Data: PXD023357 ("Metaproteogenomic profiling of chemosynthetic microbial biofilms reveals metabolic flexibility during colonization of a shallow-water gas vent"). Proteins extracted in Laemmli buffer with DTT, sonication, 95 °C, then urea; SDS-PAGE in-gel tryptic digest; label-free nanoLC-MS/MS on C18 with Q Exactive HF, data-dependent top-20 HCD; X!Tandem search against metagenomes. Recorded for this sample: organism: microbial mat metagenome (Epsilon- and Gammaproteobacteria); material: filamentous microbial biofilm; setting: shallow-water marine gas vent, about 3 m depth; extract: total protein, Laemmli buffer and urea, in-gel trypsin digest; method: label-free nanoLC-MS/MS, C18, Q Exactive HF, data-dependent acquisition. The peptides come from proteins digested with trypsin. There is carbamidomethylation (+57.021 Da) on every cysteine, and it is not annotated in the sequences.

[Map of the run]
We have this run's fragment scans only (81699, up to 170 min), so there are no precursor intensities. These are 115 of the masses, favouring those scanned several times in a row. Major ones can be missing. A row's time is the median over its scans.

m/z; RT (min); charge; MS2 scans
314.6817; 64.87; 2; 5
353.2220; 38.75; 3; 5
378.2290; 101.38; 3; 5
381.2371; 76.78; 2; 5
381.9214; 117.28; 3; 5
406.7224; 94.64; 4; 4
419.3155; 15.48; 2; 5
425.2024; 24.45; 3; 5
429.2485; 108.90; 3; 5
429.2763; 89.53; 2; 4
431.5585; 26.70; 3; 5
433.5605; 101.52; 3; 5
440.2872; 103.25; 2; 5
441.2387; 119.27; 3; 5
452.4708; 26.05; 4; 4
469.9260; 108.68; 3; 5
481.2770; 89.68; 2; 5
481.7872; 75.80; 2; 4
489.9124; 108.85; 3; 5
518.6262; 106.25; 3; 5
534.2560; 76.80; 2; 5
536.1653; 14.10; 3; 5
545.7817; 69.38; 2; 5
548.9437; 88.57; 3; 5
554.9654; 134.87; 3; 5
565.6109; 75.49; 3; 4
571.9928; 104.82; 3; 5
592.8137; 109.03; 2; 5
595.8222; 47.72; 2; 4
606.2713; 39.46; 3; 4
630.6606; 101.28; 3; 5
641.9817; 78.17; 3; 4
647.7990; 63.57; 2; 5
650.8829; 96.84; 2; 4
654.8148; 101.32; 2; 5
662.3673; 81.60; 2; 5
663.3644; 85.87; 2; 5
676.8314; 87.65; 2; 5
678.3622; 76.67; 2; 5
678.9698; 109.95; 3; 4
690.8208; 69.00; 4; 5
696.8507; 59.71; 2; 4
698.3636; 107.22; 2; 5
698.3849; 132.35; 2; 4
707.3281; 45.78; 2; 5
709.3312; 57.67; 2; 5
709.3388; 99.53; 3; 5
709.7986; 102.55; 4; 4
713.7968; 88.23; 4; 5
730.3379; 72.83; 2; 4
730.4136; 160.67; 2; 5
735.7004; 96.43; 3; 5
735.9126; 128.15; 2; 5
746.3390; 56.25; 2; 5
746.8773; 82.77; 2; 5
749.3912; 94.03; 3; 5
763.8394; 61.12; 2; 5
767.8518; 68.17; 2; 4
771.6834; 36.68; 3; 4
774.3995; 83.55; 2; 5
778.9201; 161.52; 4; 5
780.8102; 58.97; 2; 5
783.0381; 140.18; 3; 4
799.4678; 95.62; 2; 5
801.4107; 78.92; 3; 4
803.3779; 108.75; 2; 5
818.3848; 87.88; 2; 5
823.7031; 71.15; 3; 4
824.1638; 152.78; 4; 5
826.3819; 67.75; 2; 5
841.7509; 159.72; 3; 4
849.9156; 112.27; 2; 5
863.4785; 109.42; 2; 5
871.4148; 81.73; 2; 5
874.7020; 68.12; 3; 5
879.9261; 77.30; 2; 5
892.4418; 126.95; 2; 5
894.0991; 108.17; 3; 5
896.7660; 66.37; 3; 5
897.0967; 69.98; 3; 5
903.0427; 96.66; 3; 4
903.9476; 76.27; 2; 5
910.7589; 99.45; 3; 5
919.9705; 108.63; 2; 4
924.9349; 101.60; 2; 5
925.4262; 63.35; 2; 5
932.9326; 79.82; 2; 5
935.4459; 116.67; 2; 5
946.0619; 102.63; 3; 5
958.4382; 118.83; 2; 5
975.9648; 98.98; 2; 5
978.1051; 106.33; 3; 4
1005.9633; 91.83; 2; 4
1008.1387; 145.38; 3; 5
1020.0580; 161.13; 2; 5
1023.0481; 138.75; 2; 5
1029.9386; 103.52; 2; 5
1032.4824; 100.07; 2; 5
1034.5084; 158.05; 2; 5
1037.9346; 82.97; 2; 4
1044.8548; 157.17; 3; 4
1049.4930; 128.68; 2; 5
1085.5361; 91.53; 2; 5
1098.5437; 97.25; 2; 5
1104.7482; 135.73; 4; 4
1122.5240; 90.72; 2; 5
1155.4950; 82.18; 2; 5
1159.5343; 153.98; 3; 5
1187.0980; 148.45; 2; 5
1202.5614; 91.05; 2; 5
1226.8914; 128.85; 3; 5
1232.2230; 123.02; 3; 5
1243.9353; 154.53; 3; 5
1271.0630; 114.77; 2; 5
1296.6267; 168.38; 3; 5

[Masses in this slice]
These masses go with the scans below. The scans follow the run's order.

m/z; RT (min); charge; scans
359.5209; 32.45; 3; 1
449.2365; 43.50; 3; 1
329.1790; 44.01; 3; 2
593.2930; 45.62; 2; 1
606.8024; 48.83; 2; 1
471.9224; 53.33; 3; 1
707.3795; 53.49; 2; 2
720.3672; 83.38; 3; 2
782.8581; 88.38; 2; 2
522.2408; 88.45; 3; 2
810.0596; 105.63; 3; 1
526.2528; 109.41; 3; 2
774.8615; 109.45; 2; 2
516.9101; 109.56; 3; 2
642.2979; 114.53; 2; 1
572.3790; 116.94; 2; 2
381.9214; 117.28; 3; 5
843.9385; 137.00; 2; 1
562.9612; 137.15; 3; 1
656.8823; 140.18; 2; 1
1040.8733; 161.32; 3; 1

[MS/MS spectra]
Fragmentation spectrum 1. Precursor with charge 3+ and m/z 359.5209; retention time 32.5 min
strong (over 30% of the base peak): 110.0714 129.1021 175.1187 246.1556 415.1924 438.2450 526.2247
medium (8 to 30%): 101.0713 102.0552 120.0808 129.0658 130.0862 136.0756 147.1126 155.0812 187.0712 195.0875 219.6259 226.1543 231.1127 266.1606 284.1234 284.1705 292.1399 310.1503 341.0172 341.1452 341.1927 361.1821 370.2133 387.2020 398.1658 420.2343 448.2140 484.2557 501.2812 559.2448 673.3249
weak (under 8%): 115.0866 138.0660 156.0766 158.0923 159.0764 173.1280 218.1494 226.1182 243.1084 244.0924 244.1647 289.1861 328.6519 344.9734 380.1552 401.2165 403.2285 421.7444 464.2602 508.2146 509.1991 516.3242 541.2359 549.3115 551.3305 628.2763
Best match: PGEGGQLPGHK
How sure: 0.99
Alternative assignments: nothing close
Assigned peaks:
147.1126  y1
284.1705  y2
341.1927  y3
438.2450  y4
219.6259  y4^2
551.3305  y5
155.0812  b2
284.1234  b3
341.1452  b4
398.1658  b5
526.2247  b6
129.1021  y1-H2O
130.0862  y1-NH3
266.1606  y2-H2O
420.2343  y4-H2O
380.1552  b5-H2O
508.2146  b6-H2O
509.1991  b6-NH3
243.1084  int GGQ
244.0924  int GEG
292.1399  int PGH
101.0713  imm(Q)
102.0552  imm(E)
110.0714  imm(H)

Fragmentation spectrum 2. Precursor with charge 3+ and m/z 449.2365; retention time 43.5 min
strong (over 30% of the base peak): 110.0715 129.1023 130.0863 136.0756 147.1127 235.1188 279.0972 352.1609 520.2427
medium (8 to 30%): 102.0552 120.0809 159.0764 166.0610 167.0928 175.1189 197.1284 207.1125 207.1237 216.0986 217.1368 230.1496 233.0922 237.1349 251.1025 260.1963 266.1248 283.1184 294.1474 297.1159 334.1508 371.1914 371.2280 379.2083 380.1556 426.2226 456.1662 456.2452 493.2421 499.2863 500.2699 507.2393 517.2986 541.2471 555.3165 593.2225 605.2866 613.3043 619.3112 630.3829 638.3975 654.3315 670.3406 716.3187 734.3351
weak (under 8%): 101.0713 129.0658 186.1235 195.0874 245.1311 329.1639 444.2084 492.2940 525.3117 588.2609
Best match: HSCAHLLGHALK selected as M+2
How sure: 0.85
Alternative assignments: QDLTEELEQLK - 0.05
Assigned peaks for the leading candidate:
147.1127  y1
260.1963  y2
525.3117  y5
638.3975  y6
456.1662  b4
593.2225  b5
297.1159  b5^2
507.2393  b9^2
129.1023  y1-H2O
130.0863  y1-NH3
266.1248  int GHA
379.2083  int LGHA
110.0715  imm(H)

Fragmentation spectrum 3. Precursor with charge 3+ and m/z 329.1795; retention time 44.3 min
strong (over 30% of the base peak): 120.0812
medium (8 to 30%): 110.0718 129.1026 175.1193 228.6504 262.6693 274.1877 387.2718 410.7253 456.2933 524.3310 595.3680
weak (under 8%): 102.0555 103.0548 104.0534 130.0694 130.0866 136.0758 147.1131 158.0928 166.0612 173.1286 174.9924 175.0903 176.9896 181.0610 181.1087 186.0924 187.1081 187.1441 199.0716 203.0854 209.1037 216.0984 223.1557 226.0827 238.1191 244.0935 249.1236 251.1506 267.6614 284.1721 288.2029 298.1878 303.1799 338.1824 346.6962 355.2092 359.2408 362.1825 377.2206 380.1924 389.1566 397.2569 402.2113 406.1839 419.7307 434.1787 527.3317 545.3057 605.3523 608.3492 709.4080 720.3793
Best match: FENAHIVR
How sure: 0.99
Alternative assignments: nothing close
Assigned peaks:
175.1193  y1
274.1877  y2
387.2718  y3
524.3310  y4
262.6693  y4^2
595.3680  y5
298.1878  y5^2
709.4080  y6
355.2092  y6^2
419.7307  y7^2
158.0928  y1-NH3
346.6962  y6-NH3^2
410.7253  y7-H2O^2
249.1236  a2
181.1087  int AH-CO
209.1037  int AH
216.0984  int EN-CO
223.1557  int HI-CO
226.0827  int EN-H2O
244.0935  int EN
251.1506  int HI
102.0555  imm(E)
110.0718  imm(H)
120.0812  imm(F)

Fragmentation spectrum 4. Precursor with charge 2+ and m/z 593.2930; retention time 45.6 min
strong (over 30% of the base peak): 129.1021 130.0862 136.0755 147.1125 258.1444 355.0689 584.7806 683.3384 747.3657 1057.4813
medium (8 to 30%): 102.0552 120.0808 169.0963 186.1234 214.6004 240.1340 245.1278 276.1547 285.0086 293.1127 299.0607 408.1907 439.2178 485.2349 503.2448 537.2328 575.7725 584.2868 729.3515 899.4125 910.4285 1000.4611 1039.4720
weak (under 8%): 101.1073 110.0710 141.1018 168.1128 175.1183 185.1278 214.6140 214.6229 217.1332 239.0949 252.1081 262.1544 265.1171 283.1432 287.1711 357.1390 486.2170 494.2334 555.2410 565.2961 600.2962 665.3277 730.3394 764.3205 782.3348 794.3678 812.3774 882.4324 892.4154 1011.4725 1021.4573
Best match: KGTSEPFYEK
How sure: 0.99
Alternative assignments: nothing close
Assigned peaks:
147.1125  y1
276.1547  y2
439.2178  y3
683.3384  y5
812.3774  y6
899.4125  y7
1000.4611  y8
1057.4813  y9
186.1234  b2
287.1711  b3
503.2448  b5
600.2962  b6
747.3657  b7
910.4285  b8
1039.4720  b9
129.1021  y1-H2O
130.0862  y1-NH3
258.1444  y2-H2O
665.3277  y5-H2O
794.3678  y6-H2O
168.1128  b2-H2O
169.0963  b2-NH3
485.2349  b5-H2O
486.2170  b5-NH3
729.3515  b7-H2O
730.3394  b7-NH3
892.4154  b8-H2O
1021.4573  b9-H2O
101.1073  a1
882.4324  a8
1011.4725  a9
584.2868  p-H2O^2
584.7806  p-NH3^2
217.1332  int PF-CO
245.1278  int PF
265.1171  int YE-CO
293.1127  int YE
408.1907  int PFY
537.2328  int EPFY
102.0552  imm(E)
120.0808  imm(F)
136.0755  imm(Y)

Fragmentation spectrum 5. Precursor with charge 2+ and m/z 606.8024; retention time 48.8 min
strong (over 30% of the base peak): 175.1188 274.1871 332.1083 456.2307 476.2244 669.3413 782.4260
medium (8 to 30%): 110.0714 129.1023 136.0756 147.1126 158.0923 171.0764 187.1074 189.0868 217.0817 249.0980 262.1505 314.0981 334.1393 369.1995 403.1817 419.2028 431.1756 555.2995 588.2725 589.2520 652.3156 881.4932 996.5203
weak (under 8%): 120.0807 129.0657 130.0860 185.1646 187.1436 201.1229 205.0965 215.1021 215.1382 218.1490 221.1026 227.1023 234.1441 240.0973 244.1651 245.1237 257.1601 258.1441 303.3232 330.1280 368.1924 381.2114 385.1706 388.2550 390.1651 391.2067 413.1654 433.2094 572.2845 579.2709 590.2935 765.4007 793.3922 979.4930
Best match: TDDVINVSGHR
How sure: 0.99
Alternative assignments: nothing close
Assigned peaks:
175.1188  y1
369.1995  y3
456.2307  y4
555.2995  y5
669.3413  y6
782.4260  y7
881.4932  y8
996.5203  y9
217.0817  b2
332.1083  b3
431.1756  b4
158.0923  y1-NH3
652.3156  y6-NH3
765.4007  y7-NH3
979.4930  y9-NH3
314.0981  b3-H2O
413.1654  b4-H2O
189.0868  a2
403.1817  a4
187.1074  int VS
215.1021  int DV
330.1280  int DDV
110.0714  imm(H)

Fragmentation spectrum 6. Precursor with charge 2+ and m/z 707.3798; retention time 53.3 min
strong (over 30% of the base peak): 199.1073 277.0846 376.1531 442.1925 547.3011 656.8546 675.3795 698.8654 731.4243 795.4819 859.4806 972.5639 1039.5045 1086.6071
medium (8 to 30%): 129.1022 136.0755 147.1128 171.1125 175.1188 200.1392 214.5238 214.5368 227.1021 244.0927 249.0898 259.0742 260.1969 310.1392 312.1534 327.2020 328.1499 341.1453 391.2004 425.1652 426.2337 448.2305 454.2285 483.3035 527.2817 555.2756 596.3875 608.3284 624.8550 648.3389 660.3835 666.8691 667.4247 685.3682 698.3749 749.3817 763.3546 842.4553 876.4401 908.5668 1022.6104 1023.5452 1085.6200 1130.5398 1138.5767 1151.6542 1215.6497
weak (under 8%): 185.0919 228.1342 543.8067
Best match: none found

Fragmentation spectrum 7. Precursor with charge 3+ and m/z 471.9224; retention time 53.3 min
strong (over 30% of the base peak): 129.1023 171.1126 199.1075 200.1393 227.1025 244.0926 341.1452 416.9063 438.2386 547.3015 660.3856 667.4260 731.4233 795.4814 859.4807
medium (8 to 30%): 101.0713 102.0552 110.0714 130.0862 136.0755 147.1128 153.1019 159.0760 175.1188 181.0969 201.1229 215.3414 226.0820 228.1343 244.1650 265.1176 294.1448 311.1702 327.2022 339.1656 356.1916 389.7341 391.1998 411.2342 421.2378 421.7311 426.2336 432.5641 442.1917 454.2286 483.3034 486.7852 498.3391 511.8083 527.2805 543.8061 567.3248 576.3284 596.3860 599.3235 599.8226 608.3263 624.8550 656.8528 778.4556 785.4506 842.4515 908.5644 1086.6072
Best match: none found

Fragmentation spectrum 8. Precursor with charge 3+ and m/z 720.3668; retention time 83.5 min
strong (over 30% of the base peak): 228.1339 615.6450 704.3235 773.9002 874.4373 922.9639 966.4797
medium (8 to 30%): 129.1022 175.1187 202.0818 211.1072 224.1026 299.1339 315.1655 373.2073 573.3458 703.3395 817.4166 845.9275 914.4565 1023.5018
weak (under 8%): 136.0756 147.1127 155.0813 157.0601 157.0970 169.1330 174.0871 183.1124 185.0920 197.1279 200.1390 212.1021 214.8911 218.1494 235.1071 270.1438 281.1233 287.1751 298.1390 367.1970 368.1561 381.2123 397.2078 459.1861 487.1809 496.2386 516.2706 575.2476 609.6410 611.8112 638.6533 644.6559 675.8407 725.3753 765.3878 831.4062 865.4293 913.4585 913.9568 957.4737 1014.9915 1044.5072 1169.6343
Best match: INSPGGSPVQSGYINDEIRR
How sure: 0.99
Alternative assignments: nothing close
Assigned peaks:
175.1187  y1
573.3458  y4
287.1751  y4^2
611.8112  y10^2
675.8407  y11^2
725.3753  y12^2
773.9002  y13^2
817.4166  y14^2
845.9275  y15^2
874.4373  y16^2
922.9639  y17^2
615.6450  y17^3
966.4797  y18^2
644.6559  y18^3
1023.5018  y19^2
228.1339  b2
315.1655  b3
765.3878  y13-NH3^2
865.4293  y16-H2O^2
913.9568  y17-H2O^2
914.4565  y17-NH3^2
957.4737  y18-H2O^2
1014.9915  y19-NH3^2
211.1072  b2-NH3
298.1390  b3-NH3
200.1390  a2
155.0813  int PG
157.0970  int SP-CO
169.1330  int PV-CO
174.0871  int NS-CO
185.0920  int SP
197.1279  int PV
202.0818  int NS
212.1021  int PGG
281.1233  int NSP-H2O
299.1339  int NSP
136.0756  imm(Y)

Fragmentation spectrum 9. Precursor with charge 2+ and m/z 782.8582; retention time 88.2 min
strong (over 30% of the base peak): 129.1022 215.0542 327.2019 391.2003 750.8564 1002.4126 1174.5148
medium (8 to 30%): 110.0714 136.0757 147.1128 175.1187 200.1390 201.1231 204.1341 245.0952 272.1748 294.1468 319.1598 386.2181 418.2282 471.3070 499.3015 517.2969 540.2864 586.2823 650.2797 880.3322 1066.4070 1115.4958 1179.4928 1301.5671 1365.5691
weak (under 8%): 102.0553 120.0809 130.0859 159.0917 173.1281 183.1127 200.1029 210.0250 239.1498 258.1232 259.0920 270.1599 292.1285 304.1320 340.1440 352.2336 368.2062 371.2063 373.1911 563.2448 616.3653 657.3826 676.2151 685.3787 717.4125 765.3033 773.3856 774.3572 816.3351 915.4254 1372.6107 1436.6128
Best match: KAWIWDDSGDPM(ox)K
How sure: 0.99
Alternative assignments: nothing close
Assigned peaks:
147.1128  y1
294.1468  y2
391.2003  y3
563.2448  y5
650.2797  y6
765.3033  y7
880.3322  y8
1066.4070  y9
1179.4928  y10
1365.5691  y11
1436.6128  y12
200.1390  b2
386.2181  b3
499.3015  b4
685.3787  b5
915.4254  b7
1174.5148  b10
129.1022  y1-H2O
130.0859  y1-NH3
327.2019  y3-CH4SO
373.1911  y3-H2O
586.2823  y6-CH4SO
816.3351  y8-CH4SO
1002.4126  y9-CH4SO
1115.4958  y10-CH4SO
1301.5671  y11-CH4SO
1372.6107  y12-CH4SO
183.1127  b2-NH3
368.2062  b3-H2O
471.3070  a4
657.3826  a5
750.8564  p-CH4SO^2
245.0952  int PM(ox)
258.1232  int AW
371.2063  int AWI
159.0917  imm(W)

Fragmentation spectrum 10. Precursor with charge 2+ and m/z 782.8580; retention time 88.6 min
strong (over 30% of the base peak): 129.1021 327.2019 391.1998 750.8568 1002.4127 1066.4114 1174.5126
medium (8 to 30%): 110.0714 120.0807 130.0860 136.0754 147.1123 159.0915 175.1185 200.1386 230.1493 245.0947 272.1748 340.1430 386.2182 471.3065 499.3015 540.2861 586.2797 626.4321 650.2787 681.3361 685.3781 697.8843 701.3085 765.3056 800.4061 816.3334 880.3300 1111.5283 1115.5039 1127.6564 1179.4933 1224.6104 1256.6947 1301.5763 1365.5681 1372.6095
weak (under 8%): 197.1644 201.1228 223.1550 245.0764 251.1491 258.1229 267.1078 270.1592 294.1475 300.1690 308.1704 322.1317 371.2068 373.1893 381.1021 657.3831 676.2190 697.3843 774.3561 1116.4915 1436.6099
The same precursor as scan 9 and at about the same time. The peaks in common include that scan's y3, y6, y7, y8, y9, y10, y11 and y12.
Best match: KAWIWDDSGDPM(ox)K
How sure: 0.99
Alternative assignments: nothing close
Assigned peaks:
147.1123  y1
294.1475  y2
391.1998  y3
650.2787  y6
765.3056  y7
880.3300  y8
1066.4114  y9
1179.4933  y10
1365.5681  y11
1436.6099  y12
200.1386  b2
386.2182  b3
499.3015  b4
685.3781  b5
800.4061  b6
1174.5126  b10
129.1021  y1-H2O
130.0860  y1-NH3
230.1493  y2-CH4SO
327.2019  y3-CH4SO
373.1893  y3-H2O
586.2797  y6-CH4SO
701.3085  y7-CH4SO
816.3334  y8-CH4SO
1002.4127  y9-CH4SO
1115.5039  y10-CH4SO
1301.5763  y11-CH4SO
1372.6095  y12-CH4SO
471.3065  a4
657.3831  a5
750.8568  p-CH4SO^2
371.2068  int AWI
159.0915  imm(W)

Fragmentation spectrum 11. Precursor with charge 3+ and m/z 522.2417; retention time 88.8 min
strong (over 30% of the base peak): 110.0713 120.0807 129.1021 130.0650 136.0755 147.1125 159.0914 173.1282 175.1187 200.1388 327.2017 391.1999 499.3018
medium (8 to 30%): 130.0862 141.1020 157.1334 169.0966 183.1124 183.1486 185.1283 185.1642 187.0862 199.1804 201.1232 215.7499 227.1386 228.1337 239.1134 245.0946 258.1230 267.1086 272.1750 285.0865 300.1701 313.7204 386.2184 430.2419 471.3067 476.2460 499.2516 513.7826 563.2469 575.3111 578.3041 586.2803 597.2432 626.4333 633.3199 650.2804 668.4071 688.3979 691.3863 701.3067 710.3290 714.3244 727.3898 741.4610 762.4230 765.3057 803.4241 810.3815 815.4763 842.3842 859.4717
The same neutral mass as scan 9, at another charge. Shared peaks include that scan's b2, b3, b4, y1, y3, y5, y6 and y7.
Best match: KAWIWDDSGDPM(ox)K
How sure: 0.99
Alternative assignments: nothing close
Assigned peaks:
147.1125  y1
391.1999  y3
563.2469  y5
650.2804  y6
765.3057  y7
200.1388  b2
386.2184  b3
499.3018  b4
129.1021  y1-H2O
130.0862  y1-NH3
327.2017  y3-CH4SO
499.2516  y5-CH4SO
586.2803  y6-CH4SO
701.3067  y7-CH4SO
183.1124  b2-NH3
471.3067  a4
159.0914  imm(W)

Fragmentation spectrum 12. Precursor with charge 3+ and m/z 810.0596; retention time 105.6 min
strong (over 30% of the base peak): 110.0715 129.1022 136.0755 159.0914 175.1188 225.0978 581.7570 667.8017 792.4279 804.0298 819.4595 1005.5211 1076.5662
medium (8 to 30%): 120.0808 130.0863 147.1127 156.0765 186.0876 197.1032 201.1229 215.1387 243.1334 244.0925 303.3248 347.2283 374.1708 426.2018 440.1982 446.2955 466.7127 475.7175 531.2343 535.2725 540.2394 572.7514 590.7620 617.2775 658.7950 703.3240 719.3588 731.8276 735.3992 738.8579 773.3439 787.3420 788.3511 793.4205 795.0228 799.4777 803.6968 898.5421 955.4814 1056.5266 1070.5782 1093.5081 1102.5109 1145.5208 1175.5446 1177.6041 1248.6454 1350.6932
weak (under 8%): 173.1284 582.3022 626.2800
Best match: HSPFIHCAETATAGEPFEVTVK
How sure: 0.99
Alternative assignments: nothing close
Assigned peaks:
147.1127  y1
347.2283  y3
446.2955  y4
819.4595  y7
1005.5211  y9
1076.5662  y10
1177.6041  y11
1248.6454  y12
225.0978  b2
582.3022  b5
719.3588  b6
440.1982  b7^2
475.7175  b8^2
540.2394  b9^2
590.7620  b10^2
626.2800  b11^2
129.1022  y1-H2O
130.0863  y1-NH3
215.1387  y4-NH3^2
466.7127  b8-H2O^2
531.2343  b9-H2O^2
581.7570  b10-H2O^2
617.2775  b11-H2O^2
667.8017  b12-H2O^2
703.3240  b13-H2O^2
731.8276  b14-H2O^2
197.1032  a2
173.1284  int VT-CO
201.1229  int VT
374.1708  int EPF
110.0715  imm(H)
120.0808  imm(F)

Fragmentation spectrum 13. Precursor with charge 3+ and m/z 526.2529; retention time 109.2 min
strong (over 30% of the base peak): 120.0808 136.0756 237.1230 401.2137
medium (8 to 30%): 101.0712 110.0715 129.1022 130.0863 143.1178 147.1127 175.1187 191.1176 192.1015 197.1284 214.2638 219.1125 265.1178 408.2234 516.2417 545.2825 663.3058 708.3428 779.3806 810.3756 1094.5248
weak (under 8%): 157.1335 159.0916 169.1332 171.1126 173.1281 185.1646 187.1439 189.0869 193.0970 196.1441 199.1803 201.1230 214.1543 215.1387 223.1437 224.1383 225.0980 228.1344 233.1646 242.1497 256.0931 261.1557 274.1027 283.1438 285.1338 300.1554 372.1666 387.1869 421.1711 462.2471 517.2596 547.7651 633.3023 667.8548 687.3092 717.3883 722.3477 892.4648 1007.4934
Best match: TYFASDIAYHFNK
How sure: 0.99
Alternative assignments: nothing close
Assigned peaks:
147.1127  y1
261.1557  y2
408.2234  y3
545.2825  y4
708.3428  y5
779.3806  y6
892.4648  y7
1007.4934  y8
1094.5248  y9
547.7651  y9^2
265.1178  b2
129.1022  y1-H2O
130.0863  y1-NH3
237.1230  a2
191.1176  int FA-CO
219.1125  int FA
256.0931  int ASD-H2O
274.1027  int ASD
285.1338  int HF
300.1554  int DIA
372.1666  int AYH
387.1869  int ASDI
421.1711  int FASD
110.0715  imm(H)
120.0808  imm(F)
136.0756  imm(Y)
Likely co-fragmented peptide: QLFFDPER, 2+, precursor 526.26. Ions: y1 175.1187, b2 242.1497, y3 401.2137, y4 516.2417, y5 663.3058, y6 810.3756

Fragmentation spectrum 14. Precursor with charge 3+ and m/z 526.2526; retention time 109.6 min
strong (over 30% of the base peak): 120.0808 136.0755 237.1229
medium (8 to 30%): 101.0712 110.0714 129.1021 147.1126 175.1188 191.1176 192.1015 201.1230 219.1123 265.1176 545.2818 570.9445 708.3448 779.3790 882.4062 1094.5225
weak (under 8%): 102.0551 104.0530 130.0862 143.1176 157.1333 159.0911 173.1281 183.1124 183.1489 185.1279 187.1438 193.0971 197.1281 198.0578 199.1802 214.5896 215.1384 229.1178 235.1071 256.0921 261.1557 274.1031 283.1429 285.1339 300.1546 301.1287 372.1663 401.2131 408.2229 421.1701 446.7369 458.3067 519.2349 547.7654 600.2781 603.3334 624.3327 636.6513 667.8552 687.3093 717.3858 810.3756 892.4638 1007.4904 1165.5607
The same precursor as scan 13 and at about the same time. The peaks in common include that scan's y3, y4, y5, y6, y7, y8, y9 and y9^2.
Best match: TYFASDIAYHFNK
How sure: 0.99
Alternative assignments: nothing close
Assigned peaks:
147.1126  y1
261.1557  y2
408.2229  y3
545.2818  y4
708.3448  y5
779.3790  y6
892.4638  y7
446.7369  y7^2
1007.4904  y8
1094.5225  y9
547.7654  y9^2
1165.5607  y10
265.1176  b2
129.1021  y1-H2O
130.0862  y1-NH3
237.1229  a2
157.1333  int IA-CO
185.1279  int IA
191.1176  int FA-CO
201.1230  int DI-CO
219.1123  int FA
229.1178  int DI
235.1071  int AY
256.0921  int ASD-H2O
274.1031  int ASD
285.1339  int HF
300.1546  int DIA
301.1287  int YH
372.1663  int AYH
421.1701  int FASD
519.2349  int AYHF
110.0714  imm(H)
120.0808  imm(F)
136.0755  imm(Y)

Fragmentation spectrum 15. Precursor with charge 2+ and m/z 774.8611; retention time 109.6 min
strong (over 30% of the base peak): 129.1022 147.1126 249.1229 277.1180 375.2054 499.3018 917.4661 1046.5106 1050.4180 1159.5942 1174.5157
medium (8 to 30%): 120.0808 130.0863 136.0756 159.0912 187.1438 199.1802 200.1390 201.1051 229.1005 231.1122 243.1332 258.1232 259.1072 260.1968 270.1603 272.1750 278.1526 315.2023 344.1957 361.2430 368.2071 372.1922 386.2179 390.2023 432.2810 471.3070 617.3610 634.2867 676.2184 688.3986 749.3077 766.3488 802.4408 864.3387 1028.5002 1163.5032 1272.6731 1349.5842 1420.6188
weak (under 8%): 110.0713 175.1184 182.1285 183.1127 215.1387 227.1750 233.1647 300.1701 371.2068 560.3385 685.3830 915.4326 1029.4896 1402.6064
Relative to scan 10, the neutral mass is about 15.99 Da lighter. Shared peaks include that scan's b2, b3, b4, b5, b10 and y1. Shifted by that mass: that scan's y2 to 278.1526, y3 to 375.2054, y6 to 634.2867, y7 to 749.3077, y8 to 864.3387.
Best match: KAWIWDDSGDPMK
How sure: 0.99
Alternative assignments: nothing close
Assigned peaks:
147.1126  y1
278.1526  y2
375.2054  y3
634.2867  y6
749.3077  y7
864.3387  y8
1050.4180  y9
1163.5032  y10
1349.5842  y11
1420.6188  y12
200.1390  b2
386.2179  b3
499.3018  b4
685.3830  b5
915.4326  b7
1174.5157  b10
1402.6064  b12
129.1022  y1-H2O
130.0863  y1-NH3
182.1285  b2-H2O
183.1127  b2-NH3
368.2071  b3-H2O
471.3070  a4
766.3488  p-NH3^2
371.2068  int AWI
159.0912  imm(W)

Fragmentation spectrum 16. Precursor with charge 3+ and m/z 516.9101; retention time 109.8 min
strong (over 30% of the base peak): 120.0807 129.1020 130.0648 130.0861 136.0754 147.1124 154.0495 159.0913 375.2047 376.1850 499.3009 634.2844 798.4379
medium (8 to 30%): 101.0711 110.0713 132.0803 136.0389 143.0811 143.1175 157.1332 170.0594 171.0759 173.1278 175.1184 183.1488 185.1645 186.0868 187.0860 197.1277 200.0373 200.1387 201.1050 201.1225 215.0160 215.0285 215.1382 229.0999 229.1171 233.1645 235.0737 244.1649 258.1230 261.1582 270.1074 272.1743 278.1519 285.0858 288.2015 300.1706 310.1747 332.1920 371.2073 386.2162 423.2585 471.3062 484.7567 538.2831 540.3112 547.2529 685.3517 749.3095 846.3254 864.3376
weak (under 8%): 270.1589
The same neutral mass as scan 15, at another charge and at about the same time. Shared peaks include scan 15's b3, b4, y1, y2, y3, y6, y7 and y8.
Best match: KAWIWDDSGDPMK
How sure: 0.99
Alternative assignments: nothing close
Assigned peaks:
147.1124  y1
278.1519  y2
375.2047  y3
547.2529  y5
634.2844  y6
749.3095  y7
864.3376  y8
200.1387  b2
386.2162  b3
499.3009  b4
129.1020  y1-H2O
130.0861  y1-NH3
846.3254  y8-H2O
471.3062  a4
270.1074  int GDP
371.2073  int AWI
159.0913  imm(W)

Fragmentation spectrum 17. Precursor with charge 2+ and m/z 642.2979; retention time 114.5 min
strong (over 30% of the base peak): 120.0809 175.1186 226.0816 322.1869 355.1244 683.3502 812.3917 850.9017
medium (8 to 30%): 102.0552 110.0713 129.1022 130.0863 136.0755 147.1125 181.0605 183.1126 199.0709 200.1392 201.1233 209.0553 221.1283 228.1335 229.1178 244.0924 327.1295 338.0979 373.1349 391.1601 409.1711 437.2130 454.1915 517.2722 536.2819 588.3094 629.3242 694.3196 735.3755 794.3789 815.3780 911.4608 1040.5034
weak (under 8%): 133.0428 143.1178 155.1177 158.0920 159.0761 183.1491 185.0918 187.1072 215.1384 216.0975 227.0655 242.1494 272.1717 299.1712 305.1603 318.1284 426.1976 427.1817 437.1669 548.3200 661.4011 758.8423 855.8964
Best match: ENEVEFVDFR
How sure: 0.99
Alternative assignments: nothing close
Assigned peaks:
175.1186  y1
322.1869  y2
437.2130  y3
536.2819  y4
683.3502  y5
812.3917  y6
911.4608  y7
1040.5034  y8
244.0924  b2
373.1349  b3
158.0920  y1-NH3
305.1603  y2-NH3
794.3789  y6-H2O
226.0816  b2-H2O
227.0655  b2-NH3
355.1244  b3-H2O
454.1915  b4-H2O
102.0552  a1
216.0975  a2
201.1233  int EV-CO
229.1178  int EV
120.0809  imm(F)

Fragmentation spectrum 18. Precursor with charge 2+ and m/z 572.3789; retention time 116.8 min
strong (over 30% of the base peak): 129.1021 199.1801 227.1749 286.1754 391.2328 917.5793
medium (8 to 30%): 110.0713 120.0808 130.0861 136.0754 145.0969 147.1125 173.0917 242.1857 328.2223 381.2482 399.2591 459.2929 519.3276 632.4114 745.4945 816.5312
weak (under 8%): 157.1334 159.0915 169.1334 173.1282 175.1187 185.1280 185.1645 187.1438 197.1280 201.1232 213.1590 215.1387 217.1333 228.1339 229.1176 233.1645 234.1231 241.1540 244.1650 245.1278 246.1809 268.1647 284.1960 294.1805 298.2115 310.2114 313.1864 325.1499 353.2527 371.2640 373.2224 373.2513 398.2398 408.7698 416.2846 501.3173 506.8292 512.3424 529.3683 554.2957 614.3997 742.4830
Best match: LITAIIKPFK
How sure: 0.99
Alternative assignments: nothing close
Assigned peaks:
147.1125  y1
294.1805  y2
391.2328  y3
519.3276  y4
632.4114  y5
745.4945  y6
373.2513  y6^2
816.5312  y7
408.7698  y7^2
917.5793  y8
459.2929  y8^2
227.1749  b2
328.2223  b3
399.2591  b4
512.3424  b5
129.1021  y1-H2O
130.0861  y1-NH3
373.2224  y3-H2O
501.3173  y4-H2O
506.8292  y9-H2O^2
310.2114  b3-H2O
381.2482  b4-H2O
199.1801  a2
371.2640  a4
145.0969  int TA-CO
157.1334  int AI-CO
173.0917  int TA
185.1280  int AI
187.1438  int IT-CO
197.1280  int IT-H2O
215.1387  int IT
217.1333  int PF-CO
242.1857  int IK
245.1278  int PF
268.1647  int ITA-H2O
286.1754  int ITA
298.2115  int AII
120.0808  imm(F)

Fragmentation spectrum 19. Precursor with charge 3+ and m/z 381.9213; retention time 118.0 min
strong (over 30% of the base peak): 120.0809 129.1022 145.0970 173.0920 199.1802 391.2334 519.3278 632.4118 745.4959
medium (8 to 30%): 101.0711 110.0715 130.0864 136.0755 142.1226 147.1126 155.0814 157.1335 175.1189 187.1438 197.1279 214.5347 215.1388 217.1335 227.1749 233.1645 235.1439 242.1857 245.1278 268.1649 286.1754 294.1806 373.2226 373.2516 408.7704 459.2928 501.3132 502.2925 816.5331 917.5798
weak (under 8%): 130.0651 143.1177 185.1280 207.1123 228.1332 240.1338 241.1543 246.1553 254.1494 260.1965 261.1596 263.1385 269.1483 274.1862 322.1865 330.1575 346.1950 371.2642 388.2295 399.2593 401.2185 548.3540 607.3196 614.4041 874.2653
The same neutral mass as scan 18, at another charge. Shared peaks include that scan's y4, y5, y6, y6^2, y7, y7^2, y8 and y8^2.
Best match: LITAIIKPFK
How sure: 0.99
Alternative assignments: nothing close
Assigned peaks:
147.1126  y1
294.1806  y2
391.2334  y3
519.3278  y4
632.4118  y5
745.4959  y6
373.2516  y6^2
816.5331  y7
408.7704  y7^2
917.5798  y8
459.2928  y8^2
227.1749  b2
399.2593  b4
129.1022  y1-H2O
130.0864  y1-NH3
373.2226  y3-H2O
199.1802  a2
371.2642  a4
145.0970  int TA-CO
155.0814  int TA-H2O
157.1335  int AI-CO
173.0920  int TA
185.1280  int AI
187.1438  int IT-CO
197.1279  int IT-H2O
215.1388  int IT
217.1335  int PF-CO
242.1857  int IK
245.1278  int PF
268.1649  int ITA-H2O
286.1754  int ITA
120.0809  imm(F)

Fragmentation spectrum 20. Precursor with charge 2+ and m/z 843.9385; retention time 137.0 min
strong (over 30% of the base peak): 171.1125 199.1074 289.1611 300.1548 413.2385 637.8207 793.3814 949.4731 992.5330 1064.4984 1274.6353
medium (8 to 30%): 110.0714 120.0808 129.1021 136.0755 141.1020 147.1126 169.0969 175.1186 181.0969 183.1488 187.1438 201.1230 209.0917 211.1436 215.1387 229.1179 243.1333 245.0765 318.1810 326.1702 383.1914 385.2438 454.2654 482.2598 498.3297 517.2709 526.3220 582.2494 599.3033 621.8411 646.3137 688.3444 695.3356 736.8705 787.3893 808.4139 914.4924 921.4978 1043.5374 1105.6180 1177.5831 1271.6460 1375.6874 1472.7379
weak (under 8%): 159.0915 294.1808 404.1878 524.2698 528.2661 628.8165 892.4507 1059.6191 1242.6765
Best match: DEVTHLALFQNMIR
How sure: 0.99
Alternative assignments: nothing close
Assigned peaks:
175.1186  y1
808.4139  y6
921.4978  y7
992.5330  y8
1105.6180  y9
1242.6765  y10
621.8411  y10^2
245.0765  b2
582.2494  b5
695.3356  b6
110.0714  imm(H)
120.0808  imm(F)

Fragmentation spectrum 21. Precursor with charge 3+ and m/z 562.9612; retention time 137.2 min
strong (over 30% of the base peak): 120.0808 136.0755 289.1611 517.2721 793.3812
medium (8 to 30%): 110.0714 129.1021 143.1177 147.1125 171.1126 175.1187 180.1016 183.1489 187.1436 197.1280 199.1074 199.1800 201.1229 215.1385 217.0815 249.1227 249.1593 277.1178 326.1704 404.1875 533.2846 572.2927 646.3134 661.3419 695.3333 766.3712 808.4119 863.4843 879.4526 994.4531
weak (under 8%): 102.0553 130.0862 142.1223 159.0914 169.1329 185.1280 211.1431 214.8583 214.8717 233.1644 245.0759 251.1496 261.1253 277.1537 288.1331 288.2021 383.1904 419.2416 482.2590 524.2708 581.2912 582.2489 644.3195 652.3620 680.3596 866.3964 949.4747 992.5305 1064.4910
Same neutral mass as scan 20, at another charge and at about the same time. Recurring here: that scan's b2, b5, b6, y1, y6 and y8.
Best match: DEVTHLALFQNMIR
How sure: 0.99
Alternative assignments: nothing close
Assigned peaks:
175.1187  y1
288.2021  y2
419.2416  y3
533.2846  y4
661.3419  y5
808.4119  y6
992.5305  y8
245.0759  b2
582.2489  b5
695.3333  b6
766.3712  b7
879.4526  b8
644.3195  y5-NH3
217.0815  a2
102.0553  imm(E)
110.0714  imm(H)
120.0808  imm(F)

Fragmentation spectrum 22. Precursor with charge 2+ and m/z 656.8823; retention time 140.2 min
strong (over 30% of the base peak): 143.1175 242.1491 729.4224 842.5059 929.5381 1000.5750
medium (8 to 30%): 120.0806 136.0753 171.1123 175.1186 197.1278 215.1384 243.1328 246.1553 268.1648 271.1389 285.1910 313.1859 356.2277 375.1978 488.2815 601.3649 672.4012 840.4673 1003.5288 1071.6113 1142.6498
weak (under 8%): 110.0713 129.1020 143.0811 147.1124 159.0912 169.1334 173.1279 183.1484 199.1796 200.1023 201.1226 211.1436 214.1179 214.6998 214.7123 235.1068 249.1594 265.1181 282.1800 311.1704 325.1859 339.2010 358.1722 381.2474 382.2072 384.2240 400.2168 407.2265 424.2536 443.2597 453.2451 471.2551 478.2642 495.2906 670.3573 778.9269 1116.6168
Best match: GIAAASLGAILEAR
How sure: 0.99
Alternative assignments: nothing close
Assigned peaks:
175.1186  y1
246.1553  y2
375.1978  y3
488.2815  y4
601.3649  y5
672.4012  y6
729.4224  y7
842.5059  y8
929.5381  y9
1000.5750  y10
1071.6113  y11
1142.6498  y12
171.1123  b2
242.1491  b3
313.1859  b4
384.2240  b5
471.2551  b6
358.1722  y3-NH3
453.2451  b6-H2O
143.1175  a2
285.1910  a4
356.2277  a5
443.2597  a6
143.0811  int AA
173.1279  int SL-CO
201.1226  int SL
214.1179  int AAA
Likely co-fragmented peptide: IEYALTYIYGIGLHTSR, 3+, precursor 657.35. Ions: b2 243.1328, y6 670.3573, y8 840.4673, y9 1003.5288, y10 1116.6168

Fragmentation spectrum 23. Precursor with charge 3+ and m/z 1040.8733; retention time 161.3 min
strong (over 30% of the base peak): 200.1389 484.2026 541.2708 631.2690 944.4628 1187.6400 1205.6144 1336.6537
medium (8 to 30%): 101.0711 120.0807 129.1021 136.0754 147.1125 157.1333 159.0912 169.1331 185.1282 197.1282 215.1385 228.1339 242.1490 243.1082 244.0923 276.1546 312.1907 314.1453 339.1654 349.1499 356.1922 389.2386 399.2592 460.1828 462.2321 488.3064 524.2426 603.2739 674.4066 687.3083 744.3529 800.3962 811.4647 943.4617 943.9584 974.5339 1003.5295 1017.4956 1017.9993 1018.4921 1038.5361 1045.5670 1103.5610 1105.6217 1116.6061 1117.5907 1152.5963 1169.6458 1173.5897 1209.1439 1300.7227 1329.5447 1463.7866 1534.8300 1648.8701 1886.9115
Best match: NLQNAYLVEANELNAYLAAAYHSVVIEK
How sure: 0.99
Alternative assignments: nothing close
Assigned peaks:
147.1125  y1
276.1546  y2
389.2386  y3
488.3064  y4
674.4066  y6
811.4647  y7
974.5339  y8
1045.5670  y9
1116.6061  y10
1187.6400  y11
1300.7227  y12
1463.7866  y13
1534.8300  y14
1648.8701  y15
1038.5361  y19^2
1152.5963  y21^2
1209.1439  y22^2
228.1339  b2
356.1922  b3
541.2708  b5
129.1021  y1-H2O
339.1654  b3-NH3
524.2426  b5-NH3
687.3083  b6-NH3
800.3962  b7-NH3
200.1389  a2
157.1333  int LA-CO
185.1282  int LA
242.1490  int LQ
243.1082  int QN
244.0923  int NE
314.1453  int QNA
349.1499  int NAY
399.2592  int SVVI
462.2321  int NAYL
101.0711  imm(Q)
136.0754  imm(Y)

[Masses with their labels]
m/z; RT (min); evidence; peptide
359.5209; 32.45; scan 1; PGEGGQLPGHK
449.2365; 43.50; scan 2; HSCAHLLGHALK selected as M+2
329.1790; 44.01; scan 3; FENAHIVR
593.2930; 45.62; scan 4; KGTSEPFYEK
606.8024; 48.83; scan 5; TDDVINVSGHR
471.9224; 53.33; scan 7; unlabelled
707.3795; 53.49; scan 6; unlabelled
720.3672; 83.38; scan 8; INSPGGSPVQSGYINDEIRR
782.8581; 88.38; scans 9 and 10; KAWIWDDSGDPM(ox)K
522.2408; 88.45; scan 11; KAWIWDDSGDPM(ox)K
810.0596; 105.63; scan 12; HSPFIHCAETATAGEPFEVTVK
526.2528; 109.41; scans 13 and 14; TYFASDIAYHFNK
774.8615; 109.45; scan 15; KAWIWDDSGDPMK
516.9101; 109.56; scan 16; KAWIWDDSGDPMK
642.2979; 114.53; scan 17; ENEVEFVDFR
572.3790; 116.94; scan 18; LITAIIKPFK
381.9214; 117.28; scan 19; LITAIIKPFK
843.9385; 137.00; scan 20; DEVTHLALFQNMIR
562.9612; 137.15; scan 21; DEVTHLALFQNMIR
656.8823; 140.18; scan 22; GIAAASLGAILEAR
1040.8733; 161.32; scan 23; NLQNAYLVEANELNAYLAAAYHSVVIEK